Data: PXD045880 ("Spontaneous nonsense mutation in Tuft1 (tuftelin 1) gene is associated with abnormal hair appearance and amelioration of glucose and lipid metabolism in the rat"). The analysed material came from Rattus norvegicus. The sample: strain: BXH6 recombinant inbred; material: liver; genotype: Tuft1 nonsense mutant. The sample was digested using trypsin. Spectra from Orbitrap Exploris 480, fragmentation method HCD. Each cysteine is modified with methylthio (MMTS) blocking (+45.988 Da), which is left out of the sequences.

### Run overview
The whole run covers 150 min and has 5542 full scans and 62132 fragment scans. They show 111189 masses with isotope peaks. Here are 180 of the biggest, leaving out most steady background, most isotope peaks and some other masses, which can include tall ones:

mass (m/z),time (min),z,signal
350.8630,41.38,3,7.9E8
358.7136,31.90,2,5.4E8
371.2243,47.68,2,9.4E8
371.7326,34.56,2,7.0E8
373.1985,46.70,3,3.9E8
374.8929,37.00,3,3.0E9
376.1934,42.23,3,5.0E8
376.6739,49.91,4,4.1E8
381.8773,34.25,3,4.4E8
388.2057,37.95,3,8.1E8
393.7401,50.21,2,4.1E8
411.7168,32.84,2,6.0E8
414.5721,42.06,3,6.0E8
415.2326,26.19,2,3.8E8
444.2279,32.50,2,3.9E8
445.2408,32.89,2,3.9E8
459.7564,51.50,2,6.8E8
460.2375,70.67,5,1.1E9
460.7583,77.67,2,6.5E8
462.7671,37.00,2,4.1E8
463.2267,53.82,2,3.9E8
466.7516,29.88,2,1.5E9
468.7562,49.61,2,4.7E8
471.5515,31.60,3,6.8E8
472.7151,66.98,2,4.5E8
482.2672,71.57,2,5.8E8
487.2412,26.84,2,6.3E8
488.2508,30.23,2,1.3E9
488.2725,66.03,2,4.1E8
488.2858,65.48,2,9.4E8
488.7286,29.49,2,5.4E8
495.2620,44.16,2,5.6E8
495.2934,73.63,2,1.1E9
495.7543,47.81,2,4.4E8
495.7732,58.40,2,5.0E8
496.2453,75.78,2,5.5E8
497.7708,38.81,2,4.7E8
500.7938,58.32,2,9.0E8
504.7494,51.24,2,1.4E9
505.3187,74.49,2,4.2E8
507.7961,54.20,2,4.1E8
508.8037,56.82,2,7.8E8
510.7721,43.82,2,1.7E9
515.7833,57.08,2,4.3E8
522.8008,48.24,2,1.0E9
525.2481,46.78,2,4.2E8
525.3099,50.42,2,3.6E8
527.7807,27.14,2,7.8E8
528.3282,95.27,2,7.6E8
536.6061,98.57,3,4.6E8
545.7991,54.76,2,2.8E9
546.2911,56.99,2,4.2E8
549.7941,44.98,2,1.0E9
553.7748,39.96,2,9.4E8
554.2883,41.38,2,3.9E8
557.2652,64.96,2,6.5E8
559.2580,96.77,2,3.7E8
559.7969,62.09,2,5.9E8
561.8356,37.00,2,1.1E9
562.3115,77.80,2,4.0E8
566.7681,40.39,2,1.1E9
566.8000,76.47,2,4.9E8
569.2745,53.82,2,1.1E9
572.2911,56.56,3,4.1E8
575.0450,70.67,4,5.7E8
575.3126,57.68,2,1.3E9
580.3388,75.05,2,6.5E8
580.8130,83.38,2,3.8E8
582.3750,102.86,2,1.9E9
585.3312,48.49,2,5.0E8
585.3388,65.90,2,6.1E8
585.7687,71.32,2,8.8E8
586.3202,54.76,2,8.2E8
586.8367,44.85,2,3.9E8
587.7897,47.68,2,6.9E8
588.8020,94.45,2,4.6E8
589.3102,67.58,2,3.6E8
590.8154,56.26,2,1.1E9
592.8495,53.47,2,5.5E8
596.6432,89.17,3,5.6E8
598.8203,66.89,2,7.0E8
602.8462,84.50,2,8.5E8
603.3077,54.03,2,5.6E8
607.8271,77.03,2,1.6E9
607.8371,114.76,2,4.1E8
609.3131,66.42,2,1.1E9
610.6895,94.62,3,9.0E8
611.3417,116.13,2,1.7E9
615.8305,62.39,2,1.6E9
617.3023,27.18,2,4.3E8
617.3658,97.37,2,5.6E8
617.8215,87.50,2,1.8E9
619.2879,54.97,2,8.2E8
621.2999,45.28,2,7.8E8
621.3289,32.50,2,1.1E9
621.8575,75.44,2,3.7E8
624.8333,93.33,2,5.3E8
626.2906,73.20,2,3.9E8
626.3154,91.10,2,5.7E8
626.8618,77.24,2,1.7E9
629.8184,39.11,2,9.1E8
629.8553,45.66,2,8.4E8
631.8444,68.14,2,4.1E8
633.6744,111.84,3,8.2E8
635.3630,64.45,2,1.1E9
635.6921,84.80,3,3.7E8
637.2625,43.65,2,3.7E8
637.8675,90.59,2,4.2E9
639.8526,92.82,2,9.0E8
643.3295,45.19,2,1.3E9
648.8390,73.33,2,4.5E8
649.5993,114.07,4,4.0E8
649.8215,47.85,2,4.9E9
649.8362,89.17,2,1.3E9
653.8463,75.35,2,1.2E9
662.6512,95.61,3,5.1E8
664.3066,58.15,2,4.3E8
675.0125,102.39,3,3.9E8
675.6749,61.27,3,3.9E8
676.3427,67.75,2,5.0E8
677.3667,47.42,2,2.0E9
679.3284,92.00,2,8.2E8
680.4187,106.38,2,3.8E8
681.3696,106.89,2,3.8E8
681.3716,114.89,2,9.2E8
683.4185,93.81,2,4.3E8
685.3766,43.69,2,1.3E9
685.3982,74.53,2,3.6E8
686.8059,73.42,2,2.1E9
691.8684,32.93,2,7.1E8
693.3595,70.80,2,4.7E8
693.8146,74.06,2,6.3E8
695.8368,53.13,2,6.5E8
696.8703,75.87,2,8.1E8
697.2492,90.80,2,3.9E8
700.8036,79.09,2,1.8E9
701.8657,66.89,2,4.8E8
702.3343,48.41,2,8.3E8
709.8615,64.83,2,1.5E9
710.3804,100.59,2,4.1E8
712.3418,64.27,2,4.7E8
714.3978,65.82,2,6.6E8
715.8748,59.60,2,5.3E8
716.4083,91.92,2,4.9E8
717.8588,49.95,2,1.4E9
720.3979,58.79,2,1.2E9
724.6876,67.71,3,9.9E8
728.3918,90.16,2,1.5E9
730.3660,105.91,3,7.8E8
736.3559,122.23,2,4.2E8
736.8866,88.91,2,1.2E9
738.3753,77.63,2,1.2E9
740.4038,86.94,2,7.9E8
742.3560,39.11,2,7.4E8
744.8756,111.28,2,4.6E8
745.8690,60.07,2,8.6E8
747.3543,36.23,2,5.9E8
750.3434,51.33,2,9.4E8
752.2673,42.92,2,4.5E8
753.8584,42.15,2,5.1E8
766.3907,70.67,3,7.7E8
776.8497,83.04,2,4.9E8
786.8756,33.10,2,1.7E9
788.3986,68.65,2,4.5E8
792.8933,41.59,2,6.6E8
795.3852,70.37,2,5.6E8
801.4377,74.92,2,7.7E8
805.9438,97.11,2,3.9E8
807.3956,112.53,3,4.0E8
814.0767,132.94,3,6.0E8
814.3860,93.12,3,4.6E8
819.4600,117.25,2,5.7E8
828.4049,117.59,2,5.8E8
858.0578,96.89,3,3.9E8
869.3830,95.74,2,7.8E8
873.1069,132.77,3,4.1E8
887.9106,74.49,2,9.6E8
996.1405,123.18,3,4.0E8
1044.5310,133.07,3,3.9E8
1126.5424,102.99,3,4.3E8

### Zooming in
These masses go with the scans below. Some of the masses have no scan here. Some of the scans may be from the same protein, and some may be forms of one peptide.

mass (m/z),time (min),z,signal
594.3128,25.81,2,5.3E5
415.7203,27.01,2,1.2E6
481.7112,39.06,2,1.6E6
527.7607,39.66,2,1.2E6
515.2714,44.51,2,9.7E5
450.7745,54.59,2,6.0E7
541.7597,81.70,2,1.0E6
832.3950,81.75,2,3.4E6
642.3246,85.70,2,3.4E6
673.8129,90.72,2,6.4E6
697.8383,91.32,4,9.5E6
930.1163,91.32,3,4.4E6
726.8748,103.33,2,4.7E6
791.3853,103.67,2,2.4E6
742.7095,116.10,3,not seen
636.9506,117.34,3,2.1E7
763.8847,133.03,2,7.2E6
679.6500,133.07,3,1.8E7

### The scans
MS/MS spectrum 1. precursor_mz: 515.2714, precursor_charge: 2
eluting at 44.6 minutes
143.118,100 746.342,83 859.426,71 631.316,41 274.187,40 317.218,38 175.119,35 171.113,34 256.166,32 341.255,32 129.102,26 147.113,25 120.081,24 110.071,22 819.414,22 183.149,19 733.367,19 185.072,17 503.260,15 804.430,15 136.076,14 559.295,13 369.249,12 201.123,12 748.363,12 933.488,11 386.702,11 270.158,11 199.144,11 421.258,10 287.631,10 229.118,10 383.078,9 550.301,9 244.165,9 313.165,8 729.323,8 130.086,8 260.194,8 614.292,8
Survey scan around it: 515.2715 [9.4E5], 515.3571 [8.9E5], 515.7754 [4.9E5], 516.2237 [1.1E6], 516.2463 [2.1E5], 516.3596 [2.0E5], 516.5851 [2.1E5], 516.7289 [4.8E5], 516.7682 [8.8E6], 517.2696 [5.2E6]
Best candidate: GILDQNDVR
Confidence in the match: 99%
Annotated peaks:
143.118,100(a2) 746.342,83(y6) 859.426,71(y7) 631.316,41(y5) 274.187,40(y2) 317.218,38(none) 175.119,35(y1) 171.113,34(b2) 256.166,32(none) 341.255,32(none) 129.102,26(none) 147.113,25(none) 120.081,24(none) 110.071,22(none) 819.414,22(none) 183.149,19(none) 733.367,19(none) 185.072,17(none) 503.260,15(y4) 804.430,15(none) 136.076,14(none) 559.295,13(none) 369.249,12(none) 201.123,12(int. LD-CO) 748.363,12(none) 933.488,11(none) 386.702,11(none) 270.158,11(none) 199.144,11(none) 421.258,10(none) 287.631,10(none) 229.118,10(int. LD) 383.078,9(none) 550.301,9(none) 244.165,9(none) 313.165,8(none) 729.323,8(none) 130.086,8(none) 260.194,8(none) 614.292,8(y5-NH3)

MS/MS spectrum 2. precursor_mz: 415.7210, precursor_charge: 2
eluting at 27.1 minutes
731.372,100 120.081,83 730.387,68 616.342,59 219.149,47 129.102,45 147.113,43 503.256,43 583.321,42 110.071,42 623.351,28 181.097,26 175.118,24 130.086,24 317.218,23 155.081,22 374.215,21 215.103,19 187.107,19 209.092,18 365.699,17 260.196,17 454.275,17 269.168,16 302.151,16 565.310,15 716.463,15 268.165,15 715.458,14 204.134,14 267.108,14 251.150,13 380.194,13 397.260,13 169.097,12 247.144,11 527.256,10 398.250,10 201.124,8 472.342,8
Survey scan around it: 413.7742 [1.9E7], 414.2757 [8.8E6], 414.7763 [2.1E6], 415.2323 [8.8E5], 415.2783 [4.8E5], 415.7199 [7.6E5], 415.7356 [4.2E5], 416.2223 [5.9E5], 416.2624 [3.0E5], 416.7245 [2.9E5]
Best candidate: VDIEQAR
Confidence in the match: 99%
Annotated peaks:
731.372,100(y6) 120.081,83(none) 730.387,68(none) 616.342,59(y5) 219.149,47(none) 129.102,45(none) 147.113,43(none) 503.256,43(y4) 583.321,42(none) 110.071,42(none) 623.351,28(none) 181.097,26(none) 175.118,24(y1) 130.086,24(none) 317.218,23(none) 155.081,22(none) 374.215,21(y3) 215.103,19(b2) 187.107,19(a2) 209.092,18(none) 365.699,17(none) 260.196,17(none) 454.275,17(none) 269.168,16(none) 302.151,16(none) 565.310,15(none) 716.463,15(none) 268.165,15(none) 715.458,14(none) 204.134,14(none) 267.108,14(none) 251.150,13(none) 380.194,13(none) 397.260,13(none) 169.097,12(none) 247.144,11(none) 527.256,10(none) 398.250,10(none) 201.124,8(none) 472.342,8(none)
Another precursor seems to contribute: VFEHIGK (2+, m/z 415.23): y1 147.113, y2 204.134, b2 247.144, y3 317.218, y4 454.275, y5 583.321, y6 730.387

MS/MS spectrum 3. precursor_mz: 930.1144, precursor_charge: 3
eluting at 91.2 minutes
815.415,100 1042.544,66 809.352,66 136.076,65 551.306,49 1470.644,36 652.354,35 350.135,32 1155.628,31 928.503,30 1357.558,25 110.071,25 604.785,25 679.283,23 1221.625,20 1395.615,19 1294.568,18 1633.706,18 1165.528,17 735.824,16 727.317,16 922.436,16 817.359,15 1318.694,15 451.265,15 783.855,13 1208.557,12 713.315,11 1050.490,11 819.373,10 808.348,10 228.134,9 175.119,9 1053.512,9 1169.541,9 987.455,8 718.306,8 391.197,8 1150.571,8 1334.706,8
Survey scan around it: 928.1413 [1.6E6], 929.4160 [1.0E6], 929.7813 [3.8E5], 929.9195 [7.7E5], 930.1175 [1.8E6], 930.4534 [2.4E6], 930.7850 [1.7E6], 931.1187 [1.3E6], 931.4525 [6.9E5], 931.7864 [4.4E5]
Best candidate: LTVHPTPMSEDCLYLNIYTPAHAR
Confidence in the match: 90%
Annotated peaks:
815.415,100(y7) 1042.544,66(y9) 809.352,66(none) 136.076,65(imm. Y) 551.306,49(y5) 1470.644,36(b13) 652.354,35(y6) 350.135,32(none) 1155.628,31(y10) 928.503,30(y8) 1357.558,25(b12) 110.071,25(imm. H) 604.785,25(b11²⁺) 679.283,23(b12²⁺) 1221.625,20(none) 1395.615,19(none) 1294.568,18(none) 1633.706,18(b14) 1165.528,17(none) 735.824,16(b13²⁺) 727.317,16(none) 922.436,16(none) 817.359,15(b14²⁺) 1318.694,15(y11) 451.265,15(b4) 783.855,13(none) 1208.557,12(b11) 713.315,11(none) 1050.490,11(none) 819.373,10(none) 808.348,10(b14-H2O²⁺) 228.134,9(int. LN) 175.119,9(y1) 1053.512,9(none) 1169.541,9(y20²⁺) 987.455,8(b17²⁺) 718.306,8(none) 391.197,8(int. YLN) 1150.571,8(none) 1334.706,8(none)
Another precursor seems to contribute: YADLTEDQLPSCESLK (2+, m/z 929.42): b3 350.135, y7 809.352, y8 922.436, y9 1050.490, y10 1165.528, y11 1294.568, y12 1395.615

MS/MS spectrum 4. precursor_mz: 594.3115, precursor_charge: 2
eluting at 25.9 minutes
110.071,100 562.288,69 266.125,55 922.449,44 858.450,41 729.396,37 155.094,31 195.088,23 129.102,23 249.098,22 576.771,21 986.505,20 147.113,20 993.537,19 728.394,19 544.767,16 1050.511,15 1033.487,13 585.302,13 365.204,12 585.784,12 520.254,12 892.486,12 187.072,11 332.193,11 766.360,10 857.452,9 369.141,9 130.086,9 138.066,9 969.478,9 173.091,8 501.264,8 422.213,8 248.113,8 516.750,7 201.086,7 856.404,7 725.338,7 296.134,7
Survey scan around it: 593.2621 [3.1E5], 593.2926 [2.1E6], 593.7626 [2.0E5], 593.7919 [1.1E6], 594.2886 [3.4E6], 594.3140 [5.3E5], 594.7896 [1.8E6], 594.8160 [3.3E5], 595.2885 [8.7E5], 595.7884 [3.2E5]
Best candidate: GHTFAEELRK
Confidence in the match: 85%
Annotated peaks:
110.071,100(imm. H) 562.288,69(none) 266.125,55(none) 922.449,44(none) 858.450,41(none) 729.396,37(none) 155.094,31(none) 195.088,23(b2) 129.102,23(y1-H2O) 249.098,22(none) 576.771,21(none) 986.505,20(none) 147.113,20(y1) 993.537,19(y8) 728.394,19(y6-NH3) 544.767,16(none) 1050.511,15(none) 1033.487,13(none) 585.302,13(precursor-H2O²⁺) 365.204,12(none) 585.784,12(none) 520.254,12(none) 892.486,12(y7) 187.072,11(none) 332.193,11(none) 766.360,10(none) 857.452,9(none) 369.141,9(none) 130.086,9(y1-NH3) 138.066,9(none) 969.478,9(none) 173.091,8(none) 501.264,8(none) 422.213,8(none) 248.113,8(none) 516.750,7(none) 201.086,7(none) 856.404,7(none) 725.338,7(none) 296.134,7(b3)

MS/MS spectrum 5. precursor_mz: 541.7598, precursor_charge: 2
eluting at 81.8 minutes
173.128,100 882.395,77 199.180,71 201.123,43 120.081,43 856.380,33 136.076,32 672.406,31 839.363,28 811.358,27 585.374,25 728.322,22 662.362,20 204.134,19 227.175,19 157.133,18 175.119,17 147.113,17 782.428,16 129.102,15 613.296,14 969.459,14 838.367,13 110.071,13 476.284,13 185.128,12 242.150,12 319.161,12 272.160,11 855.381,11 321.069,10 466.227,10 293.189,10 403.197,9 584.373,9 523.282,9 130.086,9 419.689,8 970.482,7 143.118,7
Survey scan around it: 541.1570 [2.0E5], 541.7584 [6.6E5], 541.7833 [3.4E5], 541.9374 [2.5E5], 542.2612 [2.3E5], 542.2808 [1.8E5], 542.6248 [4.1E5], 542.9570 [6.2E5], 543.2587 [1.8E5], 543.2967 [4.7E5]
Best candidate: SIACWTLSR
Confidence in the match: 99%
Annotated peaks:
173.128,100(a2) 882.395,77(y7) 199.180,71(none) 201.123,43(b2) 120.081,43(none) 856.380,33(none) 136.076,32(none) 672.406,31(none) 839.363,28(none) 811.358,27(y6) 585.374,25(none) 728.322,22(none) 662.362,20(y5) 204.134,19(none) 227.175,19(none) 157.133,18(none) 175.119,17(y1) 147.113,17(none) 782.428,16(none) 129.102,15(none) 613.296,14(none) 969.459,14(none) 838.367,13(none) 110.071,13(none) 476.284,13(y4) 185.128,12(none) 242.150,12(none) 319.161,12(none) 272.160,11(b3) 855.381,11(none) 321.069,10(none) 466.227,10(none) 293.189,10(none) 403.197,9(none) 584.373,9(none) 523.282,9(none) 130.086,9(none) 419.689,8(none) 970.482,7(none) 143.118,7(none)

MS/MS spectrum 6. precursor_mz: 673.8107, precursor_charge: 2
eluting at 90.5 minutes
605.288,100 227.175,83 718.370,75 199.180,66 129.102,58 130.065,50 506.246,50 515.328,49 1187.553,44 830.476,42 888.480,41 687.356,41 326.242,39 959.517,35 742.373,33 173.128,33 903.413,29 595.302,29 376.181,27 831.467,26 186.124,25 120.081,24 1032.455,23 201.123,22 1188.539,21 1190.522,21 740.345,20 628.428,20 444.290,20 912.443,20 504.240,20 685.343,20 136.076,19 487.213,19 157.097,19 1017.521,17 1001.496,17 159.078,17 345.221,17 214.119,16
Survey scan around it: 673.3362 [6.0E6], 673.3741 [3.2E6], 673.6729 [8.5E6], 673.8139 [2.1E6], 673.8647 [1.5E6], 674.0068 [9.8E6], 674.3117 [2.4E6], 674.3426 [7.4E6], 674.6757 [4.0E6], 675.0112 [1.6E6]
Best candidate: GVSAEYSFPLCK
Confidence in the match: 90%
Annotated peaks:
605.288,100(none) 227.175,83(none) 718.370,75(none) 199.180,66(none) 129.102,58(a2) 130.065,50(none) 506.246,50(y4) 515.328,49(none) 1187.553,44(none) 830.476,42(none) 888.480,41(none) 687.356,41(none) 326.242,39(none) 959.517,35(none) 742.373,33(none) 173.128,33(none) 903.413,29(y7) 595.302,29(none) 376.181,27(none) 831.467,26(none) 186.124,25(none) 120.081,24(imm. F) 1032.455,23(y8) 201.123,22(none) 1188.539,21(none) 1190.522,21(y10) 740.345,20(y6) 628.428,20(none) 444.290,20(none) 912.443,20(none) 504.240,20(none) 685.343,20(none) 136.076,19(imm. Y) 487.213,19(none) 157.097,19(b2) 1017.521,17(none) 1001.496,17(none) 159.078,17(none) 345.221,17(none) 214.119,16(none)
Another precursor seems to contribute: TVQDALSSMQESDIAVVAR (3+, m/z 674.01): b2 201.123, y4 444.290, y5 515.328, y8 830.476, y9 959.517

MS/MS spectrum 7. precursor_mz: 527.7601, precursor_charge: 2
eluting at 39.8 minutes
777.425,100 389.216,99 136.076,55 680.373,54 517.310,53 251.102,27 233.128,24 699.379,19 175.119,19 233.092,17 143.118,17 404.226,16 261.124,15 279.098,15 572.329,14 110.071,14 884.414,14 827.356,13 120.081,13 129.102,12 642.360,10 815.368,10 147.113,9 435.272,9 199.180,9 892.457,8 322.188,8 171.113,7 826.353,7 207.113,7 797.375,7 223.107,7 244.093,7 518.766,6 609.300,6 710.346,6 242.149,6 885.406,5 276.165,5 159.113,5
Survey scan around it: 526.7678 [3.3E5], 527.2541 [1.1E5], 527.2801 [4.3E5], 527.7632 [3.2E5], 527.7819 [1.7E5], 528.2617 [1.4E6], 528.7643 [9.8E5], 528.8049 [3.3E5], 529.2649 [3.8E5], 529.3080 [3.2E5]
Best candidate: GLSSTFTGER
Confidence in the match: 90%
Annotated peaks:
777.425,100(none) 389.216,99(none) 136.076,55(none) 680.373,54(none) 517.310,53(none) 251.102,27(none) 233.128,24(none) 699.379,19(none) 175.119,19(y1) 233.092,17(none) 143.118,17(a2) 404.226,16(none) 261.124,15(none) 279.098,15(none) 572.329,14(none) 110.071,14(none) 884.414,14(y8) 827.356,13(none) 120.081,13(imm. F) 129.102,12(none) 642.360,10(none) 815.368,10(none) 147.113,9(none) 435.272,9(none) 199.180,9(none) 892.457,8(none) 322.188,8(none) 171.113,7(b2) 826.353,7(none) 207.113,7(none) 797.375,7(y7) 223.107,7(none) 244.093,7(none) 518.766,6(none) 609.300,6(y5) 710.346,6(y6) 242.149,6(none) 885.406,5(none) 276.165,5(none) 159.113,5(none)

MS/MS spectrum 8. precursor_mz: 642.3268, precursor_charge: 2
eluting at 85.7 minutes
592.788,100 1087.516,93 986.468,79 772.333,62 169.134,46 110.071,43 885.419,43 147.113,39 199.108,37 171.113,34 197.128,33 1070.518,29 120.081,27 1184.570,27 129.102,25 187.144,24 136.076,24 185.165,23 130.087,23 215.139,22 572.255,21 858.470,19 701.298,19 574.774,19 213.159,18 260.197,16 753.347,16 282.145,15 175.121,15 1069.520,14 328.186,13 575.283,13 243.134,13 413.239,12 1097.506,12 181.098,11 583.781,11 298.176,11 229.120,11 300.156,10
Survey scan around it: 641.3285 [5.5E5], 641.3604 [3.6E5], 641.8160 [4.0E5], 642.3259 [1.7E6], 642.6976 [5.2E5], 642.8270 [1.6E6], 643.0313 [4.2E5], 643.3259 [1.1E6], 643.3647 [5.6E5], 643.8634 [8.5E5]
Best candidate: VPTTLAEYCIK
Confidence in the match: 99%
Annotated peaks:
592.788,100(y10²⁺) 1087.516,93(y9) 986.468,79(y8) 772.333,62(y6) 169.134,46(a2) 110.071,43(none) 885.419,43(y7) 147.113,39(y1) 199.108,37(int. PT) 171.113,34(int. PT-CO) 197.128,33(b2) 1070.518,29(none) 120.081,27(none) 1184.570,27(y10) 129.102,25(y1-H2O) 187.144,24(int. TL-CO) 136.076,24(imm. Y) 185.165,23(none) 130.087,23(y1-NH3) 215.139,22(int. TL) 572.255,21(y4) 858.470,19(none) 701.298,19(y5) 574.774,19(none) 213.159,18(none) 260.197,16(y2) 753.347,16(none) 282.145,15(int. PTT-H2O) 175.121,15(none) 1069.520,14(none) 328.186,13(none) 575.283,13(none) 243.134,13(none) 413.239,12(int. PTTL) 1097.506,12(none) 181.098,11(int. PT-H2O) 583.781,11(y10-H2O²⁺) 298.176,11(b3) 229.120,11(none) 300.156,10(int. PTT)

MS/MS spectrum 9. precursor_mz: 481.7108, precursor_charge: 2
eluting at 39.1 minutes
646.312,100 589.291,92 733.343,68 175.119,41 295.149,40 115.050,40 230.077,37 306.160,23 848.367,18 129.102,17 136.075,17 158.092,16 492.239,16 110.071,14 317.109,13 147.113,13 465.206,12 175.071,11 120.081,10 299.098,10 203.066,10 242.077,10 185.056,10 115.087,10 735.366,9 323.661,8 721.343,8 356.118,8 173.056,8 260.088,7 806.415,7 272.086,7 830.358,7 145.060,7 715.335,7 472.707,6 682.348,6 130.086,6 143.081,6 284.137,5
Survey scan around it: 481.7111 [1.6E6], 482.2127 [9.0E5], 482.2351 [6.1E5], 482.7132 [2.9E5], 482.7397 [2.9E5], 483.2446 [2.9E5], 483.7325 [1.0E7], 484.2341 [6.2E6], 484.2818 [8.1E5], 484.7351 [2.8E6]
Best candidate: GGDSGPWMR
Confidence in the match: 99%
Annotated peaks:
646.312,100(y5) 589.291,92(y4) 733.343,68(y6) 175.119,41(y1) 295.149,40(y4²⁺) 115.050,40(b2) 230.077,37(b3) 306.160,23(y2) 848.367,18(y7) 129.102,17(none) 136.075,17(none) 158.092,16(y1-NH3) 492.239,16(y3) 110.071,14(none) 317.109,13(b4) 147.113,13(none) 465.206,12(none) 175.071,11(int. DS-CO) 120.081,10(none) 299.098,10(b4-H2O) 203.066,10(int. DS) 242.077,10(int. GDS-H2O) 185.056,10(int. DS-H2O) 115.087,10(none) 735.366,9(none) 323.661,8(y5²⁺) 721.343,8(none) 356.118,8(b5-H2O) 173.056,8(int. GD) 260.088,7(int. GDS) 806.415,7(none) 272.086,7(none) 830.358,7(y7-H2O) 145.060,7(int. SG) 715.335,7(y6-H2O) 472.707,6(precursor-H2O²⁺) 682.348,6(none) 130.086,6(none) 143.081,6(none) 284.137,5(int. PW)

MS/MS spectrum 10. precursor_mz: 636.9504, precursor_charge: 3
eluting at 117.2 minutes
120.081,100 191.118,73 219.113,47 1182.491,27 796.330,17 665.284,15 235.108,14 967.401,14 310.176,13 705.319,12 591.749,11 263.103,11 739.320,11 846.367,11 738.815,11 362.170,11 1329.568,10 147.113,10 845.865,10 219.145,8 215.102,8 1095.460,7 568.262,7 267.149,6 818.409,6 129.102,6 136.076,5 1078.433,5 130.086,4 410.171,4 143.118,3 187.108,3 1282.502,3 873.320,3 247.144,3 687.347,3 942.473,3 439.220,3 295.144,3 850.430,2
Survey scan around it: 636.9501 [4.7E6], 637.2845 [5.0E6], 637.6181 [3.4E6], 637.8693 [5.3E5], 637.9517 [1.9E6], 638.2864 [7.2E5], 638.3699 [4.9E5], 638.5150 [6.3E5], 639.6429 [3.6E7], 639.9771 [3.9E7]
Best candidate: AFVDFFSQCLHEEYK
Confidence in the match: 99%
Annotated peaks:
120.081,100(imm. F) 191.118,73(a2) 219.113,47(b2) 1182.491,27(y9) 796.330,17(y12²⁺) 665.284,15(y10²⁺) 235.108,14(int. FS) 967.401,14(y7) 310.176,13(y2) 705.319,12(y5) 591.749,11(y9²⁺) 263.103,11(int. DF) 739.320,11(y11²⁺+i) 846.367,11(y13²⁺+i) 738.815,11(y11²⁺) 362.170,11(int. FVD) 1329.568,10(y10) 147.113,10(y1) 845.865,10(y13²⁺) 219.145,8(none) 215.102,8(int. VD) 1095.460,7(y8) 568.262,7(y4) 267.149,6(int. FF-CO) 818.409,6(y6) 129.102,6(y1-H2O) 136.076,5(imm. Y) 1078.433,5(y8-NH3) 130.086,4(y1-NH3) 410.171,4(int. DFF) 143.118,3(none) 187.108,3(int. VD-CO) 1282.502,3(none) 873.320,3(none) 247.144,3(int. FV) 687.347,3(none) 942.473,3(none) 439.220,3(y3) 295.144,3(int. FF) 850.430,2(none)

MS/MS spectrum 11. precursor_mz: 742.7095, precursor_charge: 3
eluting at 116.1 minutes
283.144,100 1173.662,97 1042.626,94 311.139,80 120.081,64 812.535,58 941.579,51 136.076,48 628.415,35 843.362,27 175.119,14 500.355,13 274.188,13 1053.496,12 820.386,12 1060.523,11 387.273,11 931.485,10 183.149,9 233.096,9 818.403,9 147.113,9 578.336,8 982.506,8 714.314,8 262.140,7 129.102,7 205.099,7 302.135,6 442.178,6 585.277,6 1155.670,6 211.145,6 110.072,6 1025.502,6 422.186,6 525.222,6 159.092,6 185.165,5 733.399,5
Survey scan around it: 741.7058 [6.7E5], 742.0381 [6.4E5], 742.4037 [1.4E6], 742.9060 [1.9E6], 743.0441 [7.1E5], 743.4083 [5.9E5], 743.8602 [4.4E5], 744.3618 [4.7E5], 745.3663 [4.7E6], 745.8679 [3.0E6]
Best candidate: HTAFQEEPILELEQWIDK
Confidence in the match: 99%
Annotated peaks:
283.144,100(none) 1173.662,97(none) 1042.626,94(none) 311.139,80(none) 120.081,64(imm. F) 812.535,58(none) 941.579,51(none) 136.076,48(none) 628.415,35(none) 843.362,27(b7) 175.119,14(none) 500.355,13(none) 274.188,13(none) 1053.496,12(b9) 820.386,12(none) 1060.523,11(y8) 387.273,11(none) 931.485,10(y7) 183.149,9(none) 233.096,9(none) 818.403,9(y6) 147.113,9(y1) 578.336,8(none) 982.506,8(none) 714.314,8(b6) 262.140,7(y2) 129.102,7(y1-H2O) 205.099,7(none) 302.135,6(none) 442.178,6(none) 585.277,6(b5) 1155.670,6(none) 211.145,6(none) 110.072,6(imm. H) 1025.502,6(a9) 422.186,6(b7²⁺) 525.222,6(none) 159.092,6(imm. W) 185.165,5(none) 733.399,5(none)
Another precursor seems to contribute: FYMTEAIQLIVR (2+, m/z 742.40): y1 175.119, y2 274.188, b2 311.139, y3 387.273, b3 442.178, y4 500.355, y5 628.415, y7 812.535, y8 941.579, y9 1042.626, y10 1173.662

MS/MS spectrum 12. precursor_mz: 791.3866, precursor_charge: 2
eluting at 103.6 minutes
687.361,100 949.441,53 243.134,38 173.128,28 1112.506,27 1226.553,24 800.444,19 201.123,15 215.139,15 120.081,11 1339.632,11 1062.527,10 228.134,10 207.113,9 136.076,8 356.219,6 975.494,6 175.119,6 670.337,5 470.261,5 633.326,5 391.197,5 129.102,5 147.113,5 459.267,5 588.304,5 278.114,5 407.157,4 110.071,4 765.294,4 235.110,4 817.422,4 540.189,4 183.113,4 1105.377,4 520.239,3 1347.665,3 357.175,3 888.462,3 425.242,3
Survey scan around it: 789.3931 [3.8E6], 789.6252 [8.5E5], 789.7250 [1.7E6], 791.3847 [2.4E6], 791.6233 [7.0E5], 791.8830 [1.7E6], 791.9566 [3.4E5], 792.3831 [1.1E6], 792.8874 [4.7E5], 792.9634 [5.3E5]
Best candidate: LELNYCIPMGVQR
Confidence in the match: 99%
Annotated peaks:
687.361,100(y6) 949.441,53(y8) 243.134,38(b2) 173.128,28(none) 1112.506,27(y9) 1226.553,24(y10) 800.444,19(y7) 201.123,15(none) 215.139,15(a2) 120.081,11(none) 1339.632,11(y11) 1062.527,10(none) 228.134,10(int. LN) 207.113,9(none) 136.076,8(imm. Y) 356.219,6(b3) 975.494,6(none) 175.119,6(y1) 670.337,5(y6-NH3) 470.261,5(b4) 633.326,5(b5) 391.197,5(int. LNY) 129.102,5(none) 147.113,5(none) 459.267,5(y4) 588.304,5(none) 278.114,5(int. NY) 407.157,4(none) 110.071,4(none) 765.294,4(b6-NH3) 235.110,4(none) 817.422,4(none) 540.189,4(none) 183.113,4(none) 1105.377,4(none) 520.239,3(int. ELNY) 1347.665,3(none) 357.175,3(int. ELN) 888.462,3(none) 425.242,3(none)

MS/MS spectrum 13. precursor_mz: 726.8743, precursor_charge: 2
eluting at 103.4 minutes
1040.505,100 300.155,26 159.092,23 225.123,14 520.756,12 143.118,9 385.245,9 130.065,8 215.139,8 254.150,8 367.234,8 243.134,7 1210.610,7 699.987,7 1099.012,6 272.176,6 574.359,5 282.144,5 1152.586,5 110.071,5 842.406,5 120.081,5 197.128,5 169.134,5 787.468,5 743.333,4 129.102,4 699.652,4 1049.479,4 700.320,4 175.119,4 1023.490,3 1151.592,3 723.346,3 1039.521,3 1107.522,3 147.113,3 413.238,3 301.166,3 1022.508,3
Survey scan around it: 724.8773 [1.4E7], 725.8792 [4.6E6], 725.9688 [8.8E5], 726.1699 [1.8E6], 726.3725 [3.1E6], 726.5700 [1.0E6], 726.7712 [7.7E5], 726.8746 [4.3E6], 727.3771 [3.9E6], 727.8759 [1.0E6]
Best candidate: ELGIPTVEEYFR
Confidence in the match: 99%
Annotated peaks:
1040.505,100(y8) 300.155,26(b3) 159.092,23(none) 225.123,14(b2-H2O) 520.756,12(y8²⁺) 143.118,9(none) 385.245,9(a4) 130.065,8(none) 215.139,8(a2) 254.150,8(none) 367.234,8(none) 243.134,7(b2) 1210.610,7(y10) 699.987,7(none) 1099.012,6(none) 272.176,6(none) 574.359,5(none) 282.144,5(b3-H2O) 1152.586,5(none) 110.071,5(none) 842.406,5(y6) 120.081,5(imm. F) 197.128,5(none) 169.134,5(none) 787.468,5(none) 743.333,4(y5) 129.102,4(none) 699.652,4(none) 1049.479,4(none) 700.320,4(none) 175.119,4(y1) 1023.490,3(none) 1151.592,3(none) 723.346,3(none) 1039.521,3(none) 1107.522,3(none) 147.113,3(none) 413.238,3(b4) 301.166,3(none) 1022.508,3(none)

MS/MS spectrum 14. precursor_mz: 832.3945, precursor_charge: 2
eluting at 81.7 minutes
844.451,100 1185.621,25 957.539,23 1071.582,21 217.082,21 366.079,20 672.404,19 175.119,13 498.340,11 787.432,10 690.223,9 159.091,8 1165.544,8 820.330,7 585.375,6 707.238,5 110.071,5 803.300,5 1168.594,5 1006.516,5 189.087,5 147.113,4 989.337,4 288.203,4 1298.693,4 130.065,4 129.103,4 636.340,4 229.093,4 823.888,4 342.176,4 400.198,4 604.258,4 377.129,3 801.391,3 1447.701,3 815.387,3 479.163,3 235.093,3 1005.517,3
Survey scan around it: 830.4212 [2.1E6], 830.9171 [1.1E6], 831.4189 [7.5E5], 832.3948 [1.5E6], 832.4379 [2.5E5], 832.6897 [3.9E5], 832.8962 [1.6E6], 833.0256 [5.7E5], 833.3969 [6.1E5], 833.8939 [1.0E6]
Best candidate: SECLNNIGDSSPLIR
Confidence in the match: 99%
Annotated peaks:
844.451,100(y8) 1185.621,25(y11) 957.539,23(y9) 1071.582,21(y10) 217.082,21(b2) 366.079,20(b3) 672.404,19(y6) 175.119,13(y1) 498.340,11(y4) 787.432,10(y7) 690.223,9(b6-NH3) 159.091,8(none) 1165.544,8(none) 820.330,7(b7) 585.375,6(y5) 707.238,5(none) 110.071,5(none) 803.300,5(b7-NH3) 1168.594,5(y11-NH3) 1006.516,5(none) 189.087,5(a2) 147.113,4(none) 989.337,4(none) 288.203,4(y2) 1298.693,4(none) 130.065,4(none) 129.103,4(none) 636.340,4(none) 229.093,4(int. NN) 823.888,4(none) 342.176,4(int. LNN) 400.198,4(none) 604.258,4(none) 377.129,3(int. CLN) 801.391,3(none) 1447.701,3(y13) 815.387,3(none) 479.163,3(b4) 235.093,3(none) 1005.517,3(none)

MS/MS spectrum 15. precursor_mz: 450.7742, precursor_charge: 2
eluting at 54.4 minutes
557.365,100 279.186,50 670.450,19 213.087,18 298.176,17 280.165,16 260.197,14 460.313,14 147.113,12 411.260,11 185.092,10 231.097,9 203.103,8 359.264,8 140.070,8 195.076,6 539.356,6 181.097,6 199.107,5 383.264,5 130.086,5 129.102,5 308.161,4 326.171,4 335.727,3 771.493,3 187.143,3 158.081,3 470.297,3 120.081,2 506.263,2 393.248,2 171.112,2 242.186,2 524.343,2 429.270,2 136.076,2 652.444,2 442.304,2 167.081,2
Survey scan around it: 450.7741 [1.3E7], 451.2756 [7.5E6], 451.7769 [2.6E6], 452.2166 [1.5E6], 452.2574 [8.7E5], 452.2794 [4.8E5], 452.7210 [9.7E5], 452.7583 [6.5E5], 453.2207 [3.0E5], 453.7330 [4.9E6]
Best candidate: ETLPTVLK
Confidence in the match: 99%
Annotated peaks:
557.365,100(y5) 279.186,50(y5²⁺) 670.450,19(y6) 213.087,18(b2-H2O) 298.176,17(int. PTV) 280.165,16(int. PTV-H2O) 260.197,14(y2) 460.313,14(y4) 147.113,12(y1) 411.260,11(int. LPTV) 185.092,10(none) 231.097,9(b2) 203.103,8(a2) 359.264,8(y3) 140.070,8(none) 195.076,6(none) 539.356,6(y5-H2O) 181.097,6(int. PT-H2O) 199.107,5(int. PT) 383.264,5(none) 130.086,5(y1-NH3) 129.102,5(y1-H2O) 308.161,4(none) 326.171,4(b3-H2O) 335.727,3(y6²⁺) 771.493,3(y7) 187.143,3(none) 158.081,3(none) 470.297,3(none) 120.081,2(none) 506.263,2(none) 393.248,2(none) 171.112,2(int. PT-CO) 242.186,2(y2-H2O) 524.343,2(none) 429.270,2(none) 136.076,2(none) 652.444,2(y6-H2O) 442.304,2(y4-H2O) 167.081,2(none)

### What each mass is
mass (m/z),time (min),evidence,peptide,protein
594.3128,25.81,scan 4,GHTFAEELRK,Mmab
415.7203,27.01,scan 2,VDIEQAR,Acad10
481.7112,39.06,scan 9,GGDSGPWMR,Acad10
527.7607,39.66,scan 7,GLSSTFTGER,Mmab
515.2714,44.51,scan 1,GILDQNDVR,Prxl2b
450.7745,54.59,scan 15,ETLPTVLK,Ces2a
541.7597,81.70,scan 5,SIACWTLSR,a variant or close relative of Tnpo1
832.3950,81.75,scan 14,SECLNNIGDSSPLIR,Tnpo1
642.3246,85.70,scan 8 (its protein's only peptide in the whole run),VPTTLAEYCIK,Ube2r2 (rests on one peptide)
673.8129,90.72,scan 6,GVSAEYSFPLCK,Samm50
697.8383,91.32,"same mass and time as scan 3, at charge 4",LTVHPTPMSEDCLYLNIYTPAHAR,Ces2a
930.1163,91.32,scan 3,LTVHPTPMSEDCLYLNIYTPAHAR,Ces2a
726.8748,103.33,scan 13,ELGIPTVEEYFR,Acad10
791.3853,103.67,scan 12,LELNYCIPMGVQR,Samm50
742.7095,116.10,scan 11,HTAFQEEPILELEQWIDK,Mmab
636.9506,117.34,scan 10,AFVDFFSQCLHEEYK,Hsd17b12
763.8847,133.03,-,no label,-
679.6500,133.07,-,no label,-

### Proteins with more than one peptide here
- Scans 2, 9 and 13: 3 peptides of Acyl-CoA dehydrogenase family, member 10 (Acad10, A0ABZ3NNP8). These scans cover residues 82-90, 522-533 and 965-971 of its 1100 residues.
- Scans 3 and 15: 2 peptides of Pyrethroid hydrolase Ces2a (Ces2a, Q8K3R0). These scans cover residues 111-134 and 365-372 of its 558 residues.
- Scans 4, 7 and 11: 3 peptides of Metabolism of cobalamin associated B (Mmab, A0ABK0L5G5). These scans cover residues 60-69, 101-110 and 136-153 of its 259 residues.
- Scans 5 and 14: 2 peptides of Transportin 1 (Tnpo1, A0A8I6AK79) or of its close relatives.
- Scans 6 and 12: 2 peptides of Sorting and assembly machinery component 50 homolog (Samm50, Q6AXV4). These scans cover residues 210-221 and 440-452 of its 469 residues.